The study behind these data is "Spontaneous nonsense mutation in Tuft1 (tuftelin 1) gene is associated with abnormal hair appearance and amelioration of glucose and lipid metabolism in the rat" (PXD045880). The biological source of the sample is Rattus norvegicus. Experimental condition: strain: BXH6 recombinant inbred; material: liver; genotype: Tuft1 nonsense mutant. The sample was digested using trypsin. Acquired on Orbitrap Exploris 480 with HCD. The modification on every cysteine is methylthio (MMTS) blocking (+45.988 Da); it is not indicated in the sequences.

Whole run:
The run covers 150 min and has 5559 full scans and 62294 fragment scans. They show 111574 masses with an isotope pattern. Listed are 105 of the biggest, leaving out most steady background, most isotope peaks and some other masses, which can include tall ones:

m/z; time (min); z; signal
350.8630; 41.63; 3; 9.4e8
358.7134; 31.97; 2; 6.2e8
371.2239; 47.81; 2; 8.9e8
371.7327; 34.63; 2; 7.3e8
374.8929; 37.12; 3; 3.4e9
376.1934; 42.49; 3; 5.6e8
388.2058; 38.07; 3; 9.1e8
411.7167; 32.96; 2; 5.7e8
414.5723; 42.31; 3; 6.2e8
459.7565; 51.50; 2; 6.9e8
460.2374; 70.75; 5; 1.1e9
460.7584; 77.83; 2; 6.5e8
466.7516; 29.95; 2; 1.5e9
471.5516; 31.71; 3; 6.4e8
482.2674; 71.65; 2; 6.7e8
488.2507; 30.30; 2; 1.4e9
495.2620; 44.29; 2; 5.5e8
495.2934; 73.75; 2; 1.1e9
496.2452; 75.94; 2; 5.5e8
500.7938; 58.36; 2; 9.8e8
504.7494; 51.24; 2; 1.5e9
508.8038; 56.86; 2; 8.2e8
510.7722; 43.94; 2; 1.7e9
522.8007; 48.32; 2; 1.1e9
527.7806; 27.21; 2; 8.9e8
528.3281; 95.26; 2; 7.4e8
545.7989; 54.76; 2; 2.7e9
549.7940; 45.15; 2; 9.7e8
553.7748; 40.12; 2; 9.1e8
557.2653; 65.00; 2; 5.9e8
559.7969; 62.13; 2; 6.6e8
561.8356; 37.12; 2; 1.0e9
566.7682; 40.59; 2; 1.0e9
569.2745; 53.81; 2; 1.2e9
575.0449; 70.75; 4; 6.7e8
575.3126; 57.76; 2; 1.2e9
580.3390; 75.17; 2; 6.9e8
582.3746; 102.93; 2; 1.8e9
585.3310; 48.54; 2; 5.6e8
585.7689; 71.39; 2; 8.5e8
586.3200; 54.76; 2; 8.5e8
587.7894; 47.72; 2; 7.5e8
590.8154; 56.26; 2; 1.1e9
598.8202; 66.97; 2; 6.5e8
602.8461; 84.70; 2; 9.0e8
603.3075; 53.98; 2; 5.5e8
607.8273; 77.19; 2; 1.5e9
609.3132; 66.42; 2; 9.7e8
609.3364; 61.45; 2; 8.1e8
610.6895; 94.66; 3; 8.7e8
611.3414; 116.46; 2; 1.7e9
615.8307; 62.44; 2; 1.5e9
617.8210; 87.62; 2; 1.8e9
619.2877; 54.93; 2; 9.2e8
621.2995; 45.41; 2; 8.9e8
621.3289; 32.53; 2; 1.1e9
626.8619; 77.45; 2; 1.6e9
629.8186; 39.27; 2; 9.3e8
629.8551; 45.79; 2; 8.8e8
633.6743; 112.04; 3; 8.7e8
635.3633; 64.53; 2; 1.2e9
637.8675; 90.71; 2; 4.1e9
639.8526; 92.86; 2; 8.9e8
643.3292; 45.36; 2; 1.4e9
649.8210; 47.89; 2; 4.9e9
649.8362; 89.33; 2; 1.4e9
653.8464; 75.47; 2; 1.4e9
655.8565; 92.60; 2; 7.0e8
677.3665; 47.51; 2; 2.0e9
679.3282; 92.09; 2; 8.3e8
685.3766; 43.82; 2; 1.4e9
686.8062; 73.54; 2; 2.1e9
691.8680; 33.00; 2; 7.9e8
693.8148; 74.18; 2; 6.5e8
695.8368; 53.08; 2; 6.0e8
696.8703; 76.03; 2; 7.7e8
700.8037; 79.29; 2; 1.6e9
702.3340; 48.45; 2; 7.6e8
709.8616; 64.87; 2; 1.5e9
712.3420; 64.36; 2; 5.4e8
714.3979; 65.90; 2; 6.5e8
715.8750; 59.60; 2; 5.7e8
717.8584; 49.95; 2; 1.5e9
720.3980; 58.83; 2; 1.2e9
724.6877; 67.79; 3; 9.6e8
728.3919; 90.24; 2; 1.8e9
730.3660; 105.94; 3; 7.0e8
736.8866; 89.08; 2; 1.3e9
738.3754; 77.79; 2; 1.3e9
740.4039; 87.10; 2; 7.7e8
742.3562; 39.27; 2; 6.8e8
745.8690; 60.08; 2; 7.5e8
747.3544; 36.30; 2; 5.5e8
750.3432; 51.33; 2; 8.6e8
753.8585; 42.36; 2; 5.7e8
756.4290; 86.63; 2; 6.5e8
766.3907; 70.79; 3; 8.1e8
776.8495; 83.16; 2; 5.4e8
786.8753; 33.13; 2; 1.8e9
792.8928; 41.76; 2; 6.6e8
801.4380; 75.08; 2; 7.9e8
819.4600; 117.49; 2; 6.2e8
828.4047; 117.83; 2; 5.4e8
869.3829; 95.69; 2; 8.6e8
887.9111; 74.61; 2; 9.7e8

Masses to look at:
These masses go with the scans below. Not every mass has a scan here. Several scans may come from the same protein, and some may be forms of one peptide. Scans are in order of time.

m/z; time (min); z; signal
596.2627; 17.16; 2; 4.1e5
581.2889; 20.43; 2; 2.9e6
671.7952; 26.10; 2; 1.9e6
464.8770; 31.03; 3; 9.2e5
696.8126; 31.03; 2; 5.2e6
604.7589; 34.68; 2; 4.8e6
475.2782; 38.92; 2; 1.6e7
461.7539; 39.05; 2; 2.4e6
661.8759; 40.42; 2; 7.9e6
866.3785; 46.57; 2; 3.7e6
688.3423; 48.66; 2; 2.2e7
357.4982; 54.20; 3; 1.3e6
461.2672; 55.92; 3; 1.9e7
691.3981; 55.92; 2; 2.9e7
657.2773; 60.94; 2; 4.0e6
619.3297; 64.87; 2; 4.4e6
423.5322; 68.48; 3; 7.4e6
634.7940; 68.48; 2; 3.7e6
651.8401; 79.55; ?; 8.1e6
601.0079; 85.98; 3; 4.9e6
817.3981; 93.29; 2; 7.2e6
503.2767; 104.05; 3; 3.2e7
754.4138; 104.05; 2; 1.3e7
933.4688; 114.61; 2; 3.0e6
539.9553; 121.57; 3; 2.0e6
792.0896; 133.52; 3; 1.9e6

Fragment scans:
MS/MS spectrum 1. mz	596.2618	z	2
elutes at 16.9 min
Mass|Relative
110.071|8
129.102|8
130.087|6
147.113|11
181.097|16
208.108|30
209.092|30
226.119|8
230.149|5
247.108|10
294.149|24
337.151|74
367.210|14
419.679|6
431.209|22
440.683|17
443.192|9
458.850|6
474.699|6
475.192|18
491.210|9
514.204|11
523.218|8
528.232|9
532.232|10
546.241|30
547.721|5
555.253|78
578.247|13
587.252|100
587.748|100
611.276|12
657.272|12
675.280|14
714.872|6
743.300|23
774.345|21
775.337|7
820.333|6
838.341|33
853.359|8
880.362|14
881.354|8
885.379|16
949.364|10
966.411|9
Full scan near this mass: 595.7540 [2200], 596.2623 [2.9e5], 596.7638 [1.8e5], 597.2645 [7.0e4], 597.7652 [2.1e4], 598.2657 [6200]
Candidate: QPQYEDHM[Oxidation]K
Est. probability: 0.99
Peak assignments:
110.071  immonium H
129.102  y1-H2O+
130.087  y1-NH3+
147.113  y1+
208.108  b2-H2O+
209.092  b2-NH3+
226.119  b2+
230.149  y2-CH4SO+
294.149  y2+
337.151  b3-NH3+
367.210  y3-CH4SO+
419.679  y6++
431.209  y3+
440.683  b7-H2O++
474.699  y7-H2O++
475.192  y7-NH3++
514.204  b8-H2O++
523.218  y8-H2O++
528.232  y4-H2O+
532.232  y8++
546.241  y4+
587.252  prec-H2O++
587.748  prec-NH3++
657.272  y5-H2O+
675.280  y5+
743.300  b6-H2O+
774.345  y6-CH4SO+
820.333  y6-H2O+
838.341  y6+
880.362  b7-H2O+
881.354  b7-NH3+
949.364  y7-NH3+
966.411  y7+

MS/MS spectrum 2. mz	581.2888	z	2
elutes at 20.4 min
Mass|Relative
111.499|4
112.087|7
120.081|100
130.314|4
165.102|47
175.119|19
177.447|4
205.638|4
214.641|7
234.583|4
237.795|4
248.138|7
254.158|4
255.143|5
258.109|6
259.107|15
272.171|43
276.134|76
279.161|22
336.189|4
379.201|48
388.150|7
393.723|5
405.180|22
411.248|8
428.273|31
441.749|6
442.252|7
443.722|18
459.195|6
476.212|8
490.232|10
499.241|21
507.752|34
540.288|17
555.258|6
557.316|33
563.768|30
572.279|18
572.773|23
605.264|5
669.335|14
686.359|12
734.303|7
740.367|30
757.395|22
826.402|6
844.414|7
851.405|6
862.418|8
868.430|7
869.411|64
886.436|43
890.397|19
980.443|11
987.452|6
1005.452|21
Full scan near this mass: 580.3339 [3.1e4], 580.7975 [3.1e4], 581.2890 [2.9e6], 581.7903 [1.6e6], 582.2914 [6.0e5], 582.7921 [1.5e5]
Candidate: FQEAEERPR
Est. probability: 0.99
Peak assignments:
112.087  immonium R-NH3
120.081  immonium F
175.119  y1+
248.138  a2+
255.143  y2-NH3+
258.109  internal-QE
259.107  b2-NH3+
272.171  y2+
276.134  b2+
279.161  y4++
379.201  y6++
388.150  b3-NH3+
405.180  b3+
411.248  y3-NH3+
428.273  y3+
443.722  y7++
476.212  b4+
499.241  y8-NH3++
507.752  y8++
540.288  y4-NH3+
557.316  y4+
572.279  prec-H2O++
572.773  prec-NH3++
669.335  y5-NH3+
686.359  y5+
734.303  b6+
740.367  y6-NH3+
757.395  y6+
868.430  y7-H2O+
869.411  y7-NH3+
886.436  y7+
890.397  b7+
987.452  b8+

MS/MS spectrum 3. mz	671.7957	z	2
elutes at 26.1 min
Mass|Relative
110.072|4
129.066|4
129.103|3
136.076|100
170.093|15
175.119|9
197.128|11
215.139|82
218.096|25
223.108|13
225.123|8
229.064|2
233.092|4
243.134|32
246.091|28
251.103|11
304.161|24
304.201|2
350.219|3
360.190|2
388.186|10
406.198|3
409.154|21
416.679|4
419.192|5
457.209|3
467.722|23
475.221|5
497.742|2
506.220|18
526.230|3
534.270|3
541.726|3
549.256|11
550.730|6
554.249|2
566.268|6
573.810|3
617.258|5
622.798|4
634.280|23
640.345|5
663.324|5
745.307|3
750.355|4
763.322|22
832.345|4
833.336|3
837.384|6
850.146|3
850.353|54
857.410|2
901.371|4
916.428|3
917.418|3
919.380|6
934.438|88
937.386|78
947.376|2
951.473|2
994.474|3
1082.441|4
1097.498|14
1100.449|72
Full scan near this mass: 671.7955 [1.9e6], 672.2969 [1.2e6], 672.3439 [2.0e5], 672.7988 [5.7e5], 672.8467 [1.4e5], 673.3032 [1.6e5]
Candidate: EIYSSEQSDER
Est. probability: 0.99
Peak assignments:
136.076  immonium Y
175.119  y1+
215.139  a2+
223.108  internal-YS-CO
225.123  b2-H2O+
233.092  internal-YS-H2O
243.134  b2+
251.103  internal-YS
304.161  y2+
388.186  b3-H2O+
406.198  b3+
416.679  y7-H2O++
419.192  y3+
475.221  b4-H2O+
506.220  y4+
541.726  y9-H2O++
550.730  y9++
617.258  y5-NH3+
634.280  y5+
745.307  y6-H2O+
763.322  y6+
832.345  y7-H2O+
850.353  y7+
919.380  y8-H2O+
937.386  y8+
1082.441  y9-H2O+
1100.449  y9+

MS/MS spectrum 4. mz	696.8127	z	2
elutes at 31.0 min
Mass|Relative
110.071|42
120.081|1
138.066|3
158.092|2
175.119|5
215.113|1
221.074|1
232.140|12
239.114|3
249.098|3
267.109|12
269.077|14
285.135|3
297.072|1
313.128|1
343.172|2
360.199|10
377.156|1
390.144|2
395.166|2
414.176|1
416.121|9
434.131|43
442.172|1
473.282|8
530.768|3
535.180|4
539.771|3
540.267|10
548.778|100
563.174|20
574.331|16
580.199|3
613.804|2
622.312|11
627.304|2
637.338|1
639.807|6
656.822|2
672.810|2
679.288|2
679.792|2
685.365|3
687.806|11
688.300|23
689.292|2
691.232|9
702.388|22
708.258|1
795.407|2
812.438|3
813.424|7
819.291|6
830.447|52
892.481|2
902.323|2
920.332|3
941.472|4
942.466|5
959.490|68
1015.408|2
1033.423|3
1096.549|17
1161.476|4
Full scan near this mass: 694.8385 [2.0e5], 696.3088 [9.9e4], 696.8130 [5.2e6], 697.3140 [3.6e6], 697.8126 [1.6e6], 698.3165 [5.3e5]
Candidate: CFHEQQTLQGR
Est. probability: 0.99
Peak assignments:
110.071  immonium H
120.081  immonium F
158.092  y1-NH3+
175.119  y1+
215.113  y2-NH3+
232.140  y2+
239.114  internal-HE-CO
249.098  internal-HE-H2O
267.109  internal-HE
269.077  a2+
285.135  internal-FH
297.072  b2+
343.172  y3-NH3+
360.199  y3+
377.156  internal-HEQ-H2O
395.166  internal-HEQ
414.176  internal-FHE
416.121  b3-H2O+
434.131  b3+
473.282  y4+
535.180  a4+
539.771  y9-H2O++
540.267  y9-NH3++
548.778  y9++
563.174  b4+
574.331  y5+
613.804  y10-NH3++
622.312  y10++
685.365  y6-NH3+
687.806  prec-H2O++
688.300  prec-NH3++
691.232  b5+
702.388  y6+
812.438  y7-H2O+
813.424  y7-NH3+
819.291  b6+
830.447  y7+
902.323  b7-H2O+
920.332  b7+
941.472  y8-H2O+
942.466  y8-NH3+
959.490  y8+
1015.408  b8-H2O+
1033.423  b8+
1096.549  y9+
1161.476  b9+

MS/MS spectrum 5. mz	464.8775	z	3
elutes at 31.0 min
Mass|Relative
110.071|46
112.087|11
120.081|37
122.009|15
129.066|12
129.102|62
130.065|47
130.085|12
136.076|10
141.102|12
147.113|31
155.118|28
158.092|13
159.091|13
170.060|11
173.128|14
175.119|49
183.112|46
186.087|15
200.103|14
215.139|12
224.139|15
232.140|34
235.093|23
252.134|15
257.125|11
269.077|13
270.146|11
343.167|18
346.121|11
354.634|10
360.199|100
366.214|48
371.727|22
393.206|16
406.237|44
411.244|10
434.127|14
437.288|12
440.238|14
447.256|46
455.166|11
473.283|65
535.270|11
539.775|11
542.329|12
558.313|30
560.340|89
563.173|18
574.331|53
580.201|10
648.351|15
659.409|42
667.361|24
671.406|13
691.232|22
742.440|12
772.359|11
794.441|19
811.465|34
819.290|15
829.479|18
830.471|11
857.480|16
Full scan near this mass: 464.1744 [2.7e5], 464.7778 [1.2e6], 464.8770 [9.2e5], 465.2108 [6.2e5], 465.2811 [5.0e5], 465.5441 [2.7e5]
The same neutral mass as scan 4, in a different charge state and at about the same time. Recurring here: scan 4's b4+, b5+, b6+, y1+, y2+, y3+, y4+ and y5+.
Candidate: CFHEQQTLQGR
Est. probability: 0.99
Peak assignments:
110.071  immonium H
112.087  immonium R-NH3
120.081  immonium F
122.009  a1+
158.092  y1-NH3+
175.119  y1+
232.140  y2+
269.077  a2+
346.121  b5++
360.199  y3+
434.127  b3+
473.283  y4+
539.775  y9-H2O++
563.173  b4+
574.331  y5+
691.232  b5+
819.290  b6+

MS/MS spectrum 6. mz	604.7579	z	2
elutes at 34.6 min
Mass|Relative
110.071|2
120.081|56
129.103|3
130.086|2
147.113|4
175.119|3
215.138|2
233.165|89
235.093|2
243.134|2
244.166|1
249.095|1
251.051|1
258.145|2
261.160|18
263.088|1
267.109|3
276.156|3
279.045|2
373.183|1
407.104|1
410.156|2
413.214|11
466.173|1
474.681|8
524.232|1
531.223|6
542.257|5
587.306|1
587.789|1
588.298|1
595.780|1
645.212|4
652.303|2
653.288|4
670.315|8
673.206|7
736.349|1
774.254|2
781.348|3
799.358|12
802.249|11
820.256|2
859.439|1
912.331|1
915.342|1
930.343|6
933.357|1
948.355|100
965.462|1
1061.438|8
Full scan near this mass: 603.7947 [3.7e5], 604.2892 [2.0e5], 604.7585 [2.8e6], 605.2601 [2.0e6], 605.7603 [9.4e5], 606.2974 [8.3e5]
Candidate: FICEQEHEK
Est. probability: 0.99
Peak assignments:
110.071  immonium H
120.081  immonium F
129.103  y1-H2O+
130.086  y1-NH3+
147.113  y1+
233.165  a2+
235.093  internal-IC-CO
251.051  internal-CE-CO
258.145  y2-H2O+
261.160  b2+
263.088  internal-IC
267.109  internal-EH
276.156  y2+
279.045  internal-CE
407.104  internal-CEQ
410.156  b3+
413.214  y3+
466.173  y7-NH3++
474.681  y7++
531.223  y8++
542.257  y4+
652.303  y5-H2O+
653.288  y5-NH3+
670.315  y5+
781.348  y6-H2O+
799.358  y6+
915.342  b7-H2O+
930.343  y7-H2O+
933.357  b7+
948.355  y7+
1061.438  y8+

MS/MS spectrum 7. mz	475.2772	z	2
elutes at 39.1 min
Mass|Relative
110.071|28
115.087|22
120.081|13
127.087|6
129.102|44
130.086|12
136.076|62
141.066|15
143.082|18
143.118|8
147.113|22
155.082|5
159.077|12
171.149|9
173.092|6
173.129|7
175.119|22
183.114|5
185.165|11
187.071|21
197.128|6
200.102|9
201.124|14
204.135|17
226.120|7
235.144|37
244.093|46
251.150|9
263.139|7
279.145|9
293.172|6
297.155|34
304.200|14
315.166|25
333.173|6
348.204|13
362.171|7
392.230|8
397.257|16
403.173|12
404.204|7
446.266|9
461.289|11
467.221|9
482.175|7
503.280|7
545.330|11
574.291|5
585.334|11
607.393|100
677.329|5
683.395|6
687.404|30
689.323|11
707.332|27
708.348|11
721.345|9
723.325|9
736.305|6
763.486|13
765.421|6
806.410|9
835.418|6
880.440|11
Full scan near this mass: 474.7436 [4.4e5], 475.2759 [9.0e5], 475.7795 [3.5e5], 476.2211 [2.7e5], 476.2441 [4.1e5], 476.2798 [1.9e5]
Candidate: ADGVPIHLK
Est. probability: 0.99
Peak assignments:
110.071  immonium H
129.102  y1-H2O+
130.086  y1-NH3+
147.113  y1+
159.077  a2+
187.071  b2+
244.093  b3+
304.200  y5++
348.204  internal-PIH
397.257  y3+
461.289  internal-PIHL
607.393  y5+
763.486  y7+

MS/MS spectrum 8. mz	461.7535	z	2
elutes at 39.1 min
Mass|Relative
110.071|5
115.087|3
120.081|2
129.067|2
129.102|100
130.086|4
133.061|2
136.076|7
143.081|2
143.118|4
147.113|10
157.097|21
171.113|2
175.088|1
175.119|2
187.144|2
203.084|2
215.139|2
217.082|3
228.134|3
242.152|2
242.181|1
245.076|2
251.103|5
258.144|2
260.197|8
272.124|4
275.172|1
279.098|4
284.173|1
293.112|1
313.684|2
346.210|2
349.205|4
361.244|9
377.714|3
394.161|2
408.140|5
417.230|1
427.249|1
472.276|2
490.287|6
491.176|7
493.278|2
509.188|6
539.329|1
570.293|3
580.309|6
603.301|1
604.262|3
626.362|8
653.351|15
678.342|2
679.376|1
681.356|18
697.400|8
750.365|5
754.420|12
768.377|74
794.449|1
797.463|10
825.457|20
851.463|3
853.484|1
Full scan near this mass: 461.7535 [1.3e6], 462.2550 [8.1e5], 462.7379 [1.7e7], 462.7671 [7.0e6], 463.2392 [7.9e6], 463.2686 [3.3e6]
Candidate: AGITSFAQK
Est. probability: 0.90
Peak assignments:
120.081  immonium F
129.067  b2+
129.102  y1-H2O+
130.086  y1-NH3+
147.113  y1+
242.152  b3+
258.144  y2-NH3+
275.172  y2+
346.210  y3+
417.230  y8-H2O++
493.278  y4+
580.309  y5+
681.356  y6+
794.449  y7+
851.463  y8+
Looks chimeric with: GVDYETLK/2 at m/z 462.74, with b2+ 157.097, y2+ 260.197, b3+ 272.124, y3+ 361.244, y4+ 490.287, y5+ 653.351, y6+ 768.377

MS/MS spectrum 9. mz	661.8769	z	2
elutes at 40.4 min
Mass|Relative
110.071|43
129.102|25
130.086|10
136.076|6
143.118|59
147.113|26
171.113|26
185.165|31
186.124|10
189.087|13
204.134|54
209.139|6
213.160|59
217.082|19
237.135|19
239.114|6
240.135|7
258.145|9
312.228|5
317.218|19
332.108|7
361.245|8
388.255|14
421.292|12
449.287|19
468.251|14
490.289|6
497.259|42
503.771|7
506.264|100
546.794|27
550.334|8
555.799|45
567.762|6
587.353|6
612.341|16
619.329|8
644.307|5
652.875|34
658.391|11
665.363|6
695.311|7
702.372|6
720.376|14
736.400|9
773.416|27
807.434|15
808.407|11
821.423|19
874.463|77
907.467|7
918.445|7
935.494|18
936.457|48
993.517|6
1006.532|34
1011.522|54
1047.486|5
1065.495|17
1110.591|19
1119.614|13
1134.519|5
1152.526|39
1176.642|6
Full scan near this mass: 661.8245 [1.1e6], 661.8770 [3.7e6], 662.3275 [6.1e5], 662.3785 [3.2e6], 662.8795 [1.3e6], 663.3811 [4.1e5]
Candidate: VLVHTDAAQALGK
Est. probability: 0.99
Peak assignments:
110.071  immonium H
129.102  y1-H2O+
130.086  y1-NH3+
147.113  y1+
185.165  a2+
186.124  y2-H2O+
189.087  internal-TD-CO
204.134  y2+
209.139  internal-VH-CO
213.160  b2+
217.082  internal-TD
237.135  internal-VH
239.114  internal-HT
312.228  b3+
317.218  y3+
388.255  y4+
421.292  a4+
449.287  b4+
468.251  b9++
497.259  y10-H2O++
503.771  b10++
506.264  y10++
546.794  y11-H2O++
550.334  b5+
555.799  y11++
587.353  y6+
612.341  y12++
652.875  prec-H2O++
658.391  y7+
665.363  b6+
736.400  b7+
773.416  y8+
807.434  b8+
874.463  y9+
935.494  b9+
993.517  y10-H2O+
1006.532  b10+
1011.522  y10+
1110.591  y11+
1119.614  b11+
1176.642  b12+
Looks chimeric with: GLSEDTTEETLK/2 at m/z 661.82, with b2+ 171.113, b3+ 258.145, y3+ 361.245, y4+ 490.289, y5+ 619.329, y6+ 720.376, y7+ 821.423, y8+ 936.457, y9+ 1065.495, y10+ 1152.526

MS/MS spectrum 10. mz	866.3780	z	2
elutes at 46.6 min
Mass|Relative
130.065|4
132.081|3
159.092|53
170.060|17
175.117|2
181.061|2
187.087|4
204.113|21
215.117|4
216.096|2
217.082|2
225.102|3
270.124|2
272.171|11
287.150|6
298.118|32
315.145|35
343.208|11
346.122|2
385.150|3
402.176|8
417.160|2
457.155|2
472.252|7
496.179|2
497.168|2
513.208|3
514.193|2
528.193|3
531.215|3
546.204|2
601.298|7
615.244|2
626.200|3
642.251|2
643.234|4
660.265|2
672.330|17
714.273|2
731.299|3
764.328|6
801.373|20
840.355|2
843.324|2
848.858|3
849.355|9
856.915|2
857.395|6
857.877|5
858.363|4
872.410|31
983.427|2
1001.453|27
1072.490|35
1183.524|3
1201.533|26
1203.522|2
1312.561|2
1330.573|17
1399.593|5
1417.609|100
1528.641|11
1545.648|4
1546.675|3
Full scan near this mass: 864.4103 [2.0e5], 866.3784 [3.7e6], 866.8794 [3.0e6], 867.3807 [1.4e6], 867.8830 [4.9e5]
Candidate: WQSEEAEAEAEEAPR
Est. probability: 0.99
Peak assignments:
159.092  immonium W
175.117  y1+
216.096  internal-QS
217.082  internal-SE
272.171  y2+
287.150  a2+
298.118  b2-NH3+
315.145  b2+
343.208  y3+
346.122  internal-SEE
385.150  b3-NH3+
402.176  b3+
417.160  internal-SEEA
472.252  y4+
513.208  b4-H2O+
514.193  b4-NH3+
531.215  b4+
601.298  y5+
642.251  b5-H2O+
643.234  b5-NH3+
660.265  b5+
672.330  y6+
714.273  b6-NH3+
731.299  b6+
764.328  y14-H2O++
801.373  y7+
872.410  y8+
1001.453  y9+
1072.490  y10+
1183.524  y11-H2O+
1201.533  y11+
1312.561  y12-H2O+
1330.573  y12+
1399.593  y13-H2O+
1417.609  y13+
1528.641  y14-NH3+

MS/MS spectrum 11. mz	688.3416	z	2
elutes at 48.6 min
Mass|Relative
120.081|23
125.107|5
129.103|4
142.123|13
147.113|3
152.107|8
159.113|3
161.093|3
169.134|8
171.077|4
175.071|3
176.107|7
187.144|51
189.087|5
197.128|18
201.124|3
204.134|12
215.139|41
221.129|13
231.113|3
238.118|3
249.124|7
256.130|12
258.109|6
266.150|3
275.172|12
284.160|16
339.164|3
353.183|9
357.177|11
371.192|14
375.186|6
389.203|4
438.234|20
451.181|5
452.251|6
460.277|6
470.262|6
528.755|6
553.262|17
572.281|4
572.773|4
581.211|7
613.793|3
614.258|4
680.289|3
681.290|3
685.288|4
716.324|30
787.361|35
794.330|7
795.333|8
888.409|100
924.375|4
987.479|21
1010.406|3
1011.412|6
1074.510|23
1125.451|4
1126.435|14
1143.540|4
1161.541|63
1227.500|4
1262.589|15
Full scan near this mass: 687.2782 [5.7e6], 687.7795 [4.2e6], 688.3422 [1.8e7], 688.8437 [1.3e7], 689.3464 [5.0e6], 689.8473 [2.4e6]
Candidate: LTSSVTAYDYAGK
Est. probability: 0.99
Peak assignments:
129.103  y1-H2O+
147.113  y1+
161.093  internal-TS-CO
171.077  internal-TS-H2O
175.071  internal-SS
187.144  a2+
189.087  internal-TS
197.128  b2-H2O+
201.124  internal-VT
204.134  y2+
215.139  b2+
275.172  y3+
284.160  b3-H2O+
371.192  b4-H2O+
375.186  internal-TSSV
389.203  b4+
438.234  y4+
451.181  internal-TAYD
470.262  b5-H2O+
528.755  y10-H2O++
553.262  y5+
716.324  y6+
787.361  y7+
888.409  y8+
987.479  y9+
1074.510  y10+
1143.540  y11-H2O+
1161.541  y11+
1262.589  y12+

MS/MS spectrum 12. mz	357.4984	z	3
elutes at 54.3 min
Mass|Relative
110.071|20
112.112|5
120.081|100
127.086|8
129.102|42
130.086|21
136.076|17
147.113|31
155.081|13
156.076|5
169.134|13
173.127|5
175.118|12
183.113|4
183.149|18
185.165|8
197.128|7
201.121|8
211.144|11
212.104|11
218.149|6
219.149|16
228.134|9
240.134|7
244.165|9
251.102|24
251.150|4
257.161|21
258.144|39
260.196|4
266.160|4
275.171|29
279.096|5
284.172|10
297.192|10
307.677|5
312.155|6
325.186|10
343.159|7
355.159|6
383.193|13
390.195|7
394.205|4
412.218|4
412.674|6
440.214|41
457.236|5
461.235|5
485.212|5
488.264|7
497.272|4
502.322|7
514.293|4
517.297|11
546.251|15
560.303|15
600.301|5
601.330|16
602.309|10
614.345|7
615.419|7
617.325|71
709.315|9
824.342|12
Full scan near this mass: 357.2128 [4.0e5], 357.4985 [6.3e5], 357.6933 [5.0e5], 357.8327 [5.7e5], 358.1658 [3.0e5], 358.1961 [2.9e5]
Candidate: FVDYCLHK
Est. probability: 0.99
Peak assignments:
110.071  immonium H
120.081  immonium F
129.102  y1-H2O+
130.086  y1-NH3+
136.076  immonium Y
147.113  y1+
219.149  a2+
266.160  y2-H2O+
284.172  y2+
355.159  y5++
412.674  y6++
546.251  y4+
709.315  y5+
824.342  y6+

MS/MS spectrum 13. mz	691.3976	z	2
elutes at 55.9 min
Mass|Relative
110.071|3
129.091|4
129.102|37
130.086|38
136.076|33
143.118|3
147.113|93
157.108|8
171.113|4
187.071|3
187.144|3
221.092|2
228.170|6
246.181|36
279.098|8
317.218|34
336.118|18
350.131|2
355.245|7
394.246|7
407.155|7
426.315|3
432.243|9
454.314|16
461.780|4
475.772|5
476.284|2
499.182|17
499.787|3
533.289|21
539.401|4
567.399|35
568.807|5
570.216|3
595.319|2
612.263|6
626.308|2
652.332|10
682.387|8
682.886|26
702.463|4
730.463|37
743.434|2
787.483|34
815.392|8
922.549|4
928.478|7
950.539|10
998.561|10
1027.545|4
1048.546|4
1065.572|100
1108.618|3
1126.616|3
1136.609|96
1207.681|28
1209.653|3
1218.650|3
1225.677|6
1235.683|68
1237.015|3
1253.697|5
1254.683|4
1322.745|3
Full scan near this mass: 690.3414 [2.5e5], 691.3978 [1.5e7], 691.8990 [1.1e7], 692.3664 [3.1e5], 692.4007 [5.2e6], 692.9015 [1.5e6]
Candidate: RVVVLYGYDAVK
Est. probability: 0.99
Peak assignments:
129.102  y1-H2O+
130.086  y1-NH3+
136.076  immonium Y
143.118  internal-AV-CO
147.113  y1+
171.113  internal-AV
187.071  internal-DA
221.092  internal-YG
228.170  y2-H2O+
246.181  y2+
279.098  internal-YD
317.218  y3+
336.118  internal-GYD
355.245  b3+
394.246  b7++
407.155  internal-GYDA
432.243  y4+
454.314  b4+
475.772  b8++
499.182  internal-YGYD
533.289  b9++
539.401  a5+
567.399  b5+
568.807  b10++
652.332  y6+
682.387  prec-H2O++
682.886  prec-NH3++
702.463  a6+
730.463  b6+
787.483  b7+
815.392  y7+
922.549  a8+
928.478  y8+
950.539  b8+
1027.545  y9+
1048.546  b9-NH3+
1065.572  b9+
1108.618  a10+
1126.616  y10+
1136.609  b10+
1207.681  y11-H2O+
1218.650  b11-NH3+
1225.677  y11+
1235.683  b11+

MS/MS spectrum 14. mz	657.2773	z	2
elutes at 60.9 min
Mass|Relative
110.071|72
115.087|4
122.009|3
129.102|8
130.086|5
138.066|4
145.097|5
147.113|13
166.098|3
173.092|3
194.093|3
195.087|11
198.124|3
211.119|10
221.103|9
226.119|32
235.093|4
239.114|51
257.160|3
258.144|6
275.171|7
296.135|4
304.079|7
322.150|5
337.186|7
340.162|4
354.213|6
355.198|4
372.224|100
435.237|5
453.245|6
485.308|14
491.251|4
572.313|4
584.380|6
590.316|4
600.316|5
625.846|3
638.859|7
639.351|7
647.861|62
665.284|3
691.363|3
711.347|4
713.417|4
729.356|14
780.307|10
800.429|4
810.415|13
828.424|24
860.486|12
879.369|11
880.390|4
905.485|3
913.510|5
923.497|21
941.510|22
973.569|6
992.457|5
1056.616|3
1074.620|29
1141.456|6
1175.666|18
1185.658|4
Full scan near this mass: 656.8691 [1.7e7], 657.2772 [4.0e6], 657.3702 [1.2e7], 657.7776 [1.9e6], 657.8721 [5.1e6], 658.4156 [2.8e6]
Candidate: ATCLVDEEEMK
Est. probability: 0.90
Peak assignments:
129.102  y1-H2O+
130.086  y1-NH3+
145.097  a2+
147.113  y1+
173.092  b2+
304.079  b3-H2O+
665.284  y5+
780.307  y6+
879.369  y7+
992.457  y8+
1141.456  y9+

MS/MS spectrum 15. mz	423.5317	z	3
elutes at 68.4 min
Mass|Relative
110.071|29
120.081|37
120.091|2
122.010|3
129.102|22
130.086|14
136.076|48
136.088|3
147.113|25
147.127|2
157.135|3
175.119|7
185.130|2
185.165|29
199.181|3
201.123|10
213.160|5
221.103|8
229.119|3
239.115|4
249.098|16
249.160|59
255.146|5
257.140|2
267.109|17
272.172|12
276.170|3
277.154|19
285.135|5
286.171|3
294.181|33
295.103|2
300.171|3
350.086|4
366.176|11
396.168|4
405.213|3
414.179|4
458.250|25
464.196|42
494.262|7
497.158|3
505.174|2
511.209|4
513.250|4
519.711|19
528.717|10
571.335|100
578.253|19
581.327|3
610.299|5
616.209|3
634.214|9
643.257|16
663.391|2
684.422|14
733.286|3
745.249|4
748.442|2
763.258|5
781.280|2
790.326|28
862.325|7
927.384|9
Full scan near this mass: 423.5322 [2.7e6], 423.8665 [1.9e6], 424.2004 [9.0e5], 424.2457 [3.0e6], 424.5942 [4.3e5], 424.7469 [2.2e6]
Candidate: LVEHFCAEFK
Est. probability: 0.99
Peak assignments:
110.071  immonium H
120.081  immonium F
129.102  y1-H2O+
130.086  y1-NH3+
147.113  y1+
185.165  a2+
201.123  internal-VE-CO
213.160  b2+
229.119  internal-VE
239.115  internal-EH-CO
249.098  internal-EH-H2O
257.140  internal-HF-CO
267.109  internal-EH
276.170  y2-H2O+
277.154  y2-NH3+
285.135  internal-HF
294.181  y2+
350.086  internal-CAE
366.176  internal-VEH
396.168  internal-EHF-H2O
405.213  y3-H2O+
414.179  internal-EHF
464.196  y7++
494.262  y4+
513.250  internal-VEHF
519.711  y8-H2O++
528.717  y8++
578.253  y9++
643.257  y5+
790.326  y6+
927.384  y7+

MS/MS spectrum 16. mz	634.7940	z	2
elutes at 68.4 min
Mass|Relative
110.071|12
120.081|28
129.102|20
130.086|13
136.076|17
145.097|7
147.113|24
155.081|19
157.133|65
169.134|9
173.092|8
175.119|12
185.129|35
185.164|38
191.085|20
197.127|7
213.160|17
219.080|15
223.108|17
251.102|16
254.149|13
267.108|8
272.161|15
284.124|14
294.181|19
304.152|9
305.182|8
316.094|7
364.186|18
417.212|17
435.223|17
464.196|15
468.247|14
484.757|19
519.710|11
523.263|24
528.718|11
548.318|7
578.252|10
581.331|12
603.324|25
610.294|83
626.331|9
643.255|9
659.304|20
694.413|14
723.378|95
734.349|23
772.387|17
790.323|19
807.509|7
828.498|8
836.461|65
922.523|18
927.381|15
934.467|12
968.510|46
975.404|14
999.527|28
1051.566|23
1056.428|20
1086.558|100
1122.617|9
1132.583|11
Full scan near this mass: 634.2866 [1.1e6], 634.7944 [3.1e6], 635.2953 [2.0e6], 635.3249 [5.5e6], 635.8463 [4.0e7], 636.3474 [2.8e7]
Same neutral mass as scan 15, at another charge and at about the same time. The peaks in common include scan 15's y1+, y2+, y5+, y6+, y7+, y7++, y8++ and y9++.
Candidate: LVEHFCAEFK
Est. probability: 0.99
Peak assignments:
110.071  immonium H
120.081  immonium F
129.102  y1-H2O+
130.086  y1-NH3+
147.113  y1+
185.164  a2+
213.160  b2+
294.181  y2+
464.196  y7++
519.710  y8-H2O++
528.718  y8++
578.252  y9++
626.331  b5+
643.255  y5+
790.323  y6+
927.381  y7+
975.404  b8+
1056.428  y8+

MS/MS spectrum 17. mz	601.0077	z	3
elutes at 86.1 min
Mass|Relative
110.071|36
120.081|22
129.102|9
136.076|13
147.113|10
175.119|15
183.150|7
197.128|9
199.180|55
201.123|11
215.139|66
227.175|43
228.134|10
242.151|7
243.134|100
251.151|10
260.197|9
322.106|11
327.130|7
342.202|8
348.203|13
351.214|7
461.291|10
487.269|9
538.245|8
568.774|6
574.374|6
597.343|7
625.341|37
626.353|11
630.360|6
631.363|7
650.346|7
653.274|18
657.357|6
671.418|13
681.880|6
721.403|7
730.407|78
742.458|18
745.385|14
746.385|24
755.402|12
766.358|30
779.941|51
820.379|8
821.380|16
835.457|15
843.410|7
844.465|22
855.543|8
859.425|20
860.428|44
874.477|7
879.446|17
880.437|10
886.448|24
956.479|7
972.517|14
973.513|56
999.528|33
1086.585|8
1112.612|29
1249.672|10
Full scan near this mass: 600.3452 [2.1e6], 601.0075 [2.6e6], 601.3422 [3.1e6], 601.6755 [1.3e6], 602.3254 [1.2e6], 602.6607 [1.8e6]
Candidate: IEVPLHLLMEQTHLK
Est. probability: 0.99
Peak assignments:
110.071  immonium H
129.102  y1-H2O+
147.113  y1+
197.128  internal-VP
199.180  internal-LL-CO
215.139  a2+
227.175  internal-LL
243.134  b2+
251.151  internal-LH
260.197  y2+
342.202  b3+
348.203  internal-PLH
574.374  internal-PLHLL
625.341  y10++
681.880  y11++
721.403  y12-H2O++
730.407  y12++
755.402  y6+
779.941  y13++
835.457  y14-H2O++
844.465  y14++
886.448  y7+
999.528  y8+
1112.612  y9+
1249.672  y10+
Looks chimeric with: SSM[Oxidation]ILDICTR/2 at m/z 600.78, with y1+ 175.119, b3+ 322.106, y4+ 538.245, y5+ 653.274, y6+ 766.358, y7+ 879.446

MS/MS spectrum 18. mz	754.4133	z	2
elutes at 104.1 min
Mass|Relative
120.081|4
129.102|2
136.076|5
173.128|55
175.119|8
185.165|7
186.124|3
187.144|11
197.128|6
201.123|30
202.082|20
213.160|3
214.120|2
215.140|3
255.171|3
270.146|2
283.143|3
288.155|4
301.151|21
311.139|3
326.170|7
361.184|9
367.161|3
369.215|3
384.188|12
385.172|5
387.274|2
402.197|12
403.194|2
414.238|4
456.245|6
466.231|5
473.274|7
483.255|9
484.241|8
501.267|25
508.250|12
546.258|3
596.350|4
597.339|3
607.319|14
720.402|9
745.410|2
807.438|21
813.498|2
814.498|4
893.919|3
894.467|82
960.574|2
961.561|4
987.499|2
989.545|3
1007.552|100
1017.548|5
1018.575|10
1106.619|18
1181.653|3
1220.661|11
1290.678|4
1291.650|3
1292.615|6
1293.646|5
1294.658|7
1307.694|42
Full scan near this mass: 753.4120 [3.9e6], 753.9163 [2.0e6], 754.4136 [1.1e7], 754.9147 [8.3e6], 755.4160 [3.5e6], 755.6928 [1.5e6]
Candidate: TVSNVISSIVFGER
Est. probability: 0.99
Peak assignments:
120.081  immonium F
173.128  a2+
175.119  y1+
185.165  internal-VI-CO
186.124  internal-NV-CO
201.123  b2+
202.082  internal-SN
213.160  internal-VI
214.120  internal-NV
270.146  b3-H2O+
288.155  b3+
301.151  internal-VSN
361.184  y3+
384.188  b4-H2O+
385.172  b4-NH3+
402.197  b4+
414.238  internal-SNVI
473.274  a5+
483.255  b5-H2O+
484.241  b5-NH3+
501.267  b5+
508.250  y4+
607.319  y5+
720.402  y6+
745.410  prec-H2O++
807.438  y7+
894.467  y8+
989.545  y9-H2O+
1007.552  y9+
1106.619  y10+
1220.661  y11+
1290.678  y12-NH3+
1307.694  y12+

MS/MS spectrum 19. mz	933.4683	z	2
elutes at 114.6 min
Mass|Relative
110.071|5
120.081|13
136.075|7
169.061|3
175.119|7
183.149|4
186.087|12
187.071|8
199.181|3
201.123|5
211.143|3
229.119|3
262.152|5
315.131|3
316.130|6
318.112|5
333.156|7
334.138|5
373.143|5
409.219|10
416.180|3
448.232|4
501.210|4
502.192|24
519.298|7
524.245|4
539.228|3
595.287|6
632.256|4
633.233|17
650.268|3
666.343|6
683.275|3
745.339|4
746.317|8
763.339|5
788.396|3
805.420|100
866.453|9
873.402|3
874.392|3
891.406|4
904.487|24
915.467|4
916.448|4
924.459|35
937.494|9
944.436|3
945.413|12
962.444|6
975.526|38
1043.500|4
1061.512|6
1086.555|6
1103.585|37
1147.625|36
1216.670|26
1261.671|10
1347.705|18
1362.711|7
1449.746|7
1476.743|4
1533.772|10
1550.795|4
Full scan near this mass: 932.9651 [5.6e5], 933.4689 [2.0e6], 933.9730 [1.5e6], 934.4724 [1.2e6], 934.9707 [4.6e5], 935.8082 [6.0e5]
Candidate: QGFGEMLQAVPLADSFR
Est. probability: 0.99
Peak assignments:
120.081  immonium F
169.061  b2-NH3+
175.119  y1+
183.149  internal-PL-CO
186.087  b2+
187.071  internal-GE
211.143  internal-PL
316.130  b3-NH3+
318.112  internal-GEM
333.156  b3+
334.138  internal-FGE
409.219  y3+
501.210  b5-H2O+
502.192  b5-NH3+
524.245  y4+
595.287  y5+
632.256  b6-H2O+
633.233  b6-NH3+
650.268  b6+
745.339  b7-H2O+
746.317  b7-NH3+
763.339  b7+
788.396  y7-NH3+
805.420  y7+
873.402  b8-H2O+
891.406  b8+
904.487  y8+
924.459  prec-H2O++
944.436  b9-H2O+
945.413  b9-NH3+
962.444  b9+
975.526  y9+
1043.500  b10-H2O+
1061.512  b10+
1086.555  y10-NH3+
1103.585  y10+
1216.670  y11+
1347.705  y12+
1476.743  y13+
1533.772  y14+

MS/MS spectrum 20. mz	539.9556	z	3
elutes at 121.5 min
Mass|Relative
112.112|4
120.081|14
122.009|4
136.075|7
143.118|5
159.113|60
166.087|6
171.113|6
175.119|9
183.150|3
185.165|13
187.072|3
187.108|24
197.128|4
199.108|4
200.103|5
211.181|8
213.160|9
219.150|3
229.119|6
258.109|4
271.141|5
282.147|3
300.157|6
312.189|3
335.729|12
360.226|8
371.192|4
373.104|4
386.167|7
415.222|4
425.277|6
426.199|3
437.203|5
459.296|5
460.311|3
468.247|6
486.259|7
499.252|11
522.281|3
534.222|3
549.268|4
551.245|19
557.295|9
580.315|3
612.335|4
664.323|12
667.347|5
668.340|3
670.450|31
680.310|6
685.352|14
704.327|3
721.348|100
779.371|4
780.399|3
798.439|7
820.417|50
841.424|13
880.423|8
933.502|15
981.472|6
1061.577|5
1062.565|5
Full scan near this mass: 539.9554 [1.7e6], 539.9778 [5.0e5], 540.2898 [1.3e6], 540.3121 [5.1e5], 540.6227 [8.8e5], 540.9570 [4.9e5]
Candidate: SVLDAAQIVGLNCLR
Est. probability: 0.99
Peak assignments:
143.118  internal-GL-CO
159.113  a2+
171.113  internal-GL
175.119  y1+
187.072  internal-DA
187.108  b2+
200.103  internal-AQ
229.119  internal-LD
258.109  internal-DAA
271.141  internal-AAQ
300.157  internal-LDA
371.192  internal-LDAA
386.167  internal-DAAQ
415.222  b4+
437.203  y3+
468.247  b5-H2O+
486.259  b5+
534.222  y4-NH3+
551.245  y4+
557.295  b6+
664.323  y5+
667.347  b7-H2O+
685.352  b7+
704.327  y6-NH3+
721.348  y6+
798.439  b8+
820.417  y7+
933.502  y8+
1061.577  y9+
Looks chimeric with: IVFVPGCSVPLTIVK/3 at m/z 539.98, with b2+ 213.160, b3+ 360.226, b4+ 459.296, y4+ 460.311, y6+ 670.450, y10+ 1062.565

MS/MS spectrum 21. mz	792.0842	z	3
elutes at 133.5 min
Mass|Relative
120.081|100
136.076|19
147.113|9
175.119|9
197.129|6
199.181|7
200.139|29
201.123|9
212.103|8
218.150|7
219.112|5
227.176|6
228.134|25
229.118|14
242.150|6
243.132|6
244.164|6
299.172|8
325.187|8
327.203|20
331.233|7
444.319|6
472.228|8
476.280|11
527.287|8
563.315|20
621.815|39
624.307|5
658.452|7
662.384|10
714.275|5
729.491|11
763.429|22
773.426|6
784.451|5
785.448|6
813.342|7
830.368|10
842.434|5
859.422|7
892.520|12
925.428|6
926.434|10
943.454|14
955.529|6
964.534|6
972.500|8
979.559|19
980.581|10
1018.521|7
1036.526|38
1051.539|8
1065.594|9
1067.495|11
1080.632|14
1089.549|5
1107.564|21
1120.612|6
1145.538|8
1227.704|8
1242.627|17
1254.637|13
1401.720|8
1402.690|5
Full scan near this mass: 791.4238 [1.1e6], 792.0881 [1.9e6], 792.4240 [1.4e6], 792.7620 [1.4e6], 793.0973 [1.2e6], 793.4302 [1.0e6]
Candidate: NLVMTTLSLFFAGSETVSSTLR
Est. probability: 0.99
Peak assignments:
120.081  immonium F
175.119  y1+
200.139  a2+
201.123  internal-LS
219.112  internal-FA
228.134  b2+
327.203  b3+
476.280  y4+
563.315  y5+
662.384  y6+
763.429  y7+
773.426  b7+
955.529  b9-H2O+
1018.521  y10-H2O+
1036.526  y10+
1089.549  y11-H2O+
1107.564  y11+
1120.612  b10+
1254.637  y12+

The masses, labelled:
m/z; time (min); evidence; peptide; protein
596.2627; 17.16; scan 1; QPQYEDHM[Oxidation]K; Cyp2a1 (or a close relative)
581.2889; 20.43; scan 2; FQEAEERPR; Hsph1
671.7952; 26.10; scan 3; EIYSSEQSDER; Tfr2
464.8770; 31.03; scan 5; CFHEQQTLQGR; Scly
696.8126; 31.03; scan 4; CFHEQQTLQGR; Scly
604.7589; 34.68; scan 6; FICEQEHEK; Hsph1
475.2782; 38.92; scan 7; ADGVPIHLK; Cytochrome c oxidase subunit 7A2-like, mitochondrial (A6H9M3)
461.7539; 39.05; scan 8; AGITSFAQK; Tfr2
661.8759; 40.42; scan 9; VLVHTDAAQALGK; Scly
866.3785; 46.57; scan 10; WQSEEAEAEAEEAPR; Lima1
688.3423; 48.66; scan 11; LTSSVTAYDYAGK; Cytochrome c oxidase subunit 7A2-like, mitochondrial (A6H9M3)
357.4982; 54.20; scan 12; FVDYCLHK; Taok3
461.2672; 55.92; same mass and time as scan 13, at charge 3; RVVVLYGYDAVK; Cyp2a1
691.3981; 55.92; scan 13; RVVVLYGYDAVK; Cyp2a1
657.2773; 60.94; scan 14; ATCLVDEEEMK; Itih1
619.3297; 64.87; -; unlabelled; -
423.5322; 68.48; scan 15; LVEHFCAEFK; Hsph1
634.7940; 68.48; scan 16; LVEHFCAEFK; Hsph1
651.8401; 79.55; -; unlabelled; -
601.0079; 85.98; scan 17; IEVPLHLLMEQTHLK; Hsph1
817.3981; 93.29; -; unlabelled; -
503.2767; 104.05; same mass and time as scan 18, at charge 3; TVSNVISSIVFGER; Cyp2a1
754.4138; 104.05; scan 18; TVSNVISSIVFGER; Cyp2a1
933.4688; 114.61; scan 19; QGFGEMLQAVPLADSFR; Apex1
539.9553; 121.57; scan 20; SVLDAAQIVGLNCLR; Hsph1
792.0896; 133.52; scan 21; NLVMTTLSLFFAGSETVSSTLR; Cyp2a1

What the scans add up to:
- Scans 1, 13, 18 and 21: 4 peptides of Cytochrome P450 2A1 (Cyp2a1, P11711). These scans cover residues 76-87, 176-189, 288-309 and 338-346 of its 492 residues. 1 of the peptides could also come from a close relative.
- Scans 2, 6, 15, 16, 17 and 20: 5 peptides of Heat shock protein 105 kDa (Hsph1, Q66HA8). These scans cover residues 155-169, 240-249, 317-331, 657-665 and 707-715 of its 858 residues.
- Scans 3 and 8: 2 peptides of Transferrin receptor protein 2 (Tfr2, B2GUY2). These scans cover residues 270-278 and 686-696 of its 798 residues.
- Scans 4, 5 and 9: 2 peptides of Selenocysteine lyase (Scly, Q68FT9). These scans cover residues 101-111 and 216-228 of its 432 residues.
- Scans 7 and 11: 2 peptides of Cytochrome c oxidase subunit 7A2-like, mitochondrial (Cox7a2l_predicted, A6H9M3). These scans cover residues 90-102 and 115-123 of its 159 residues.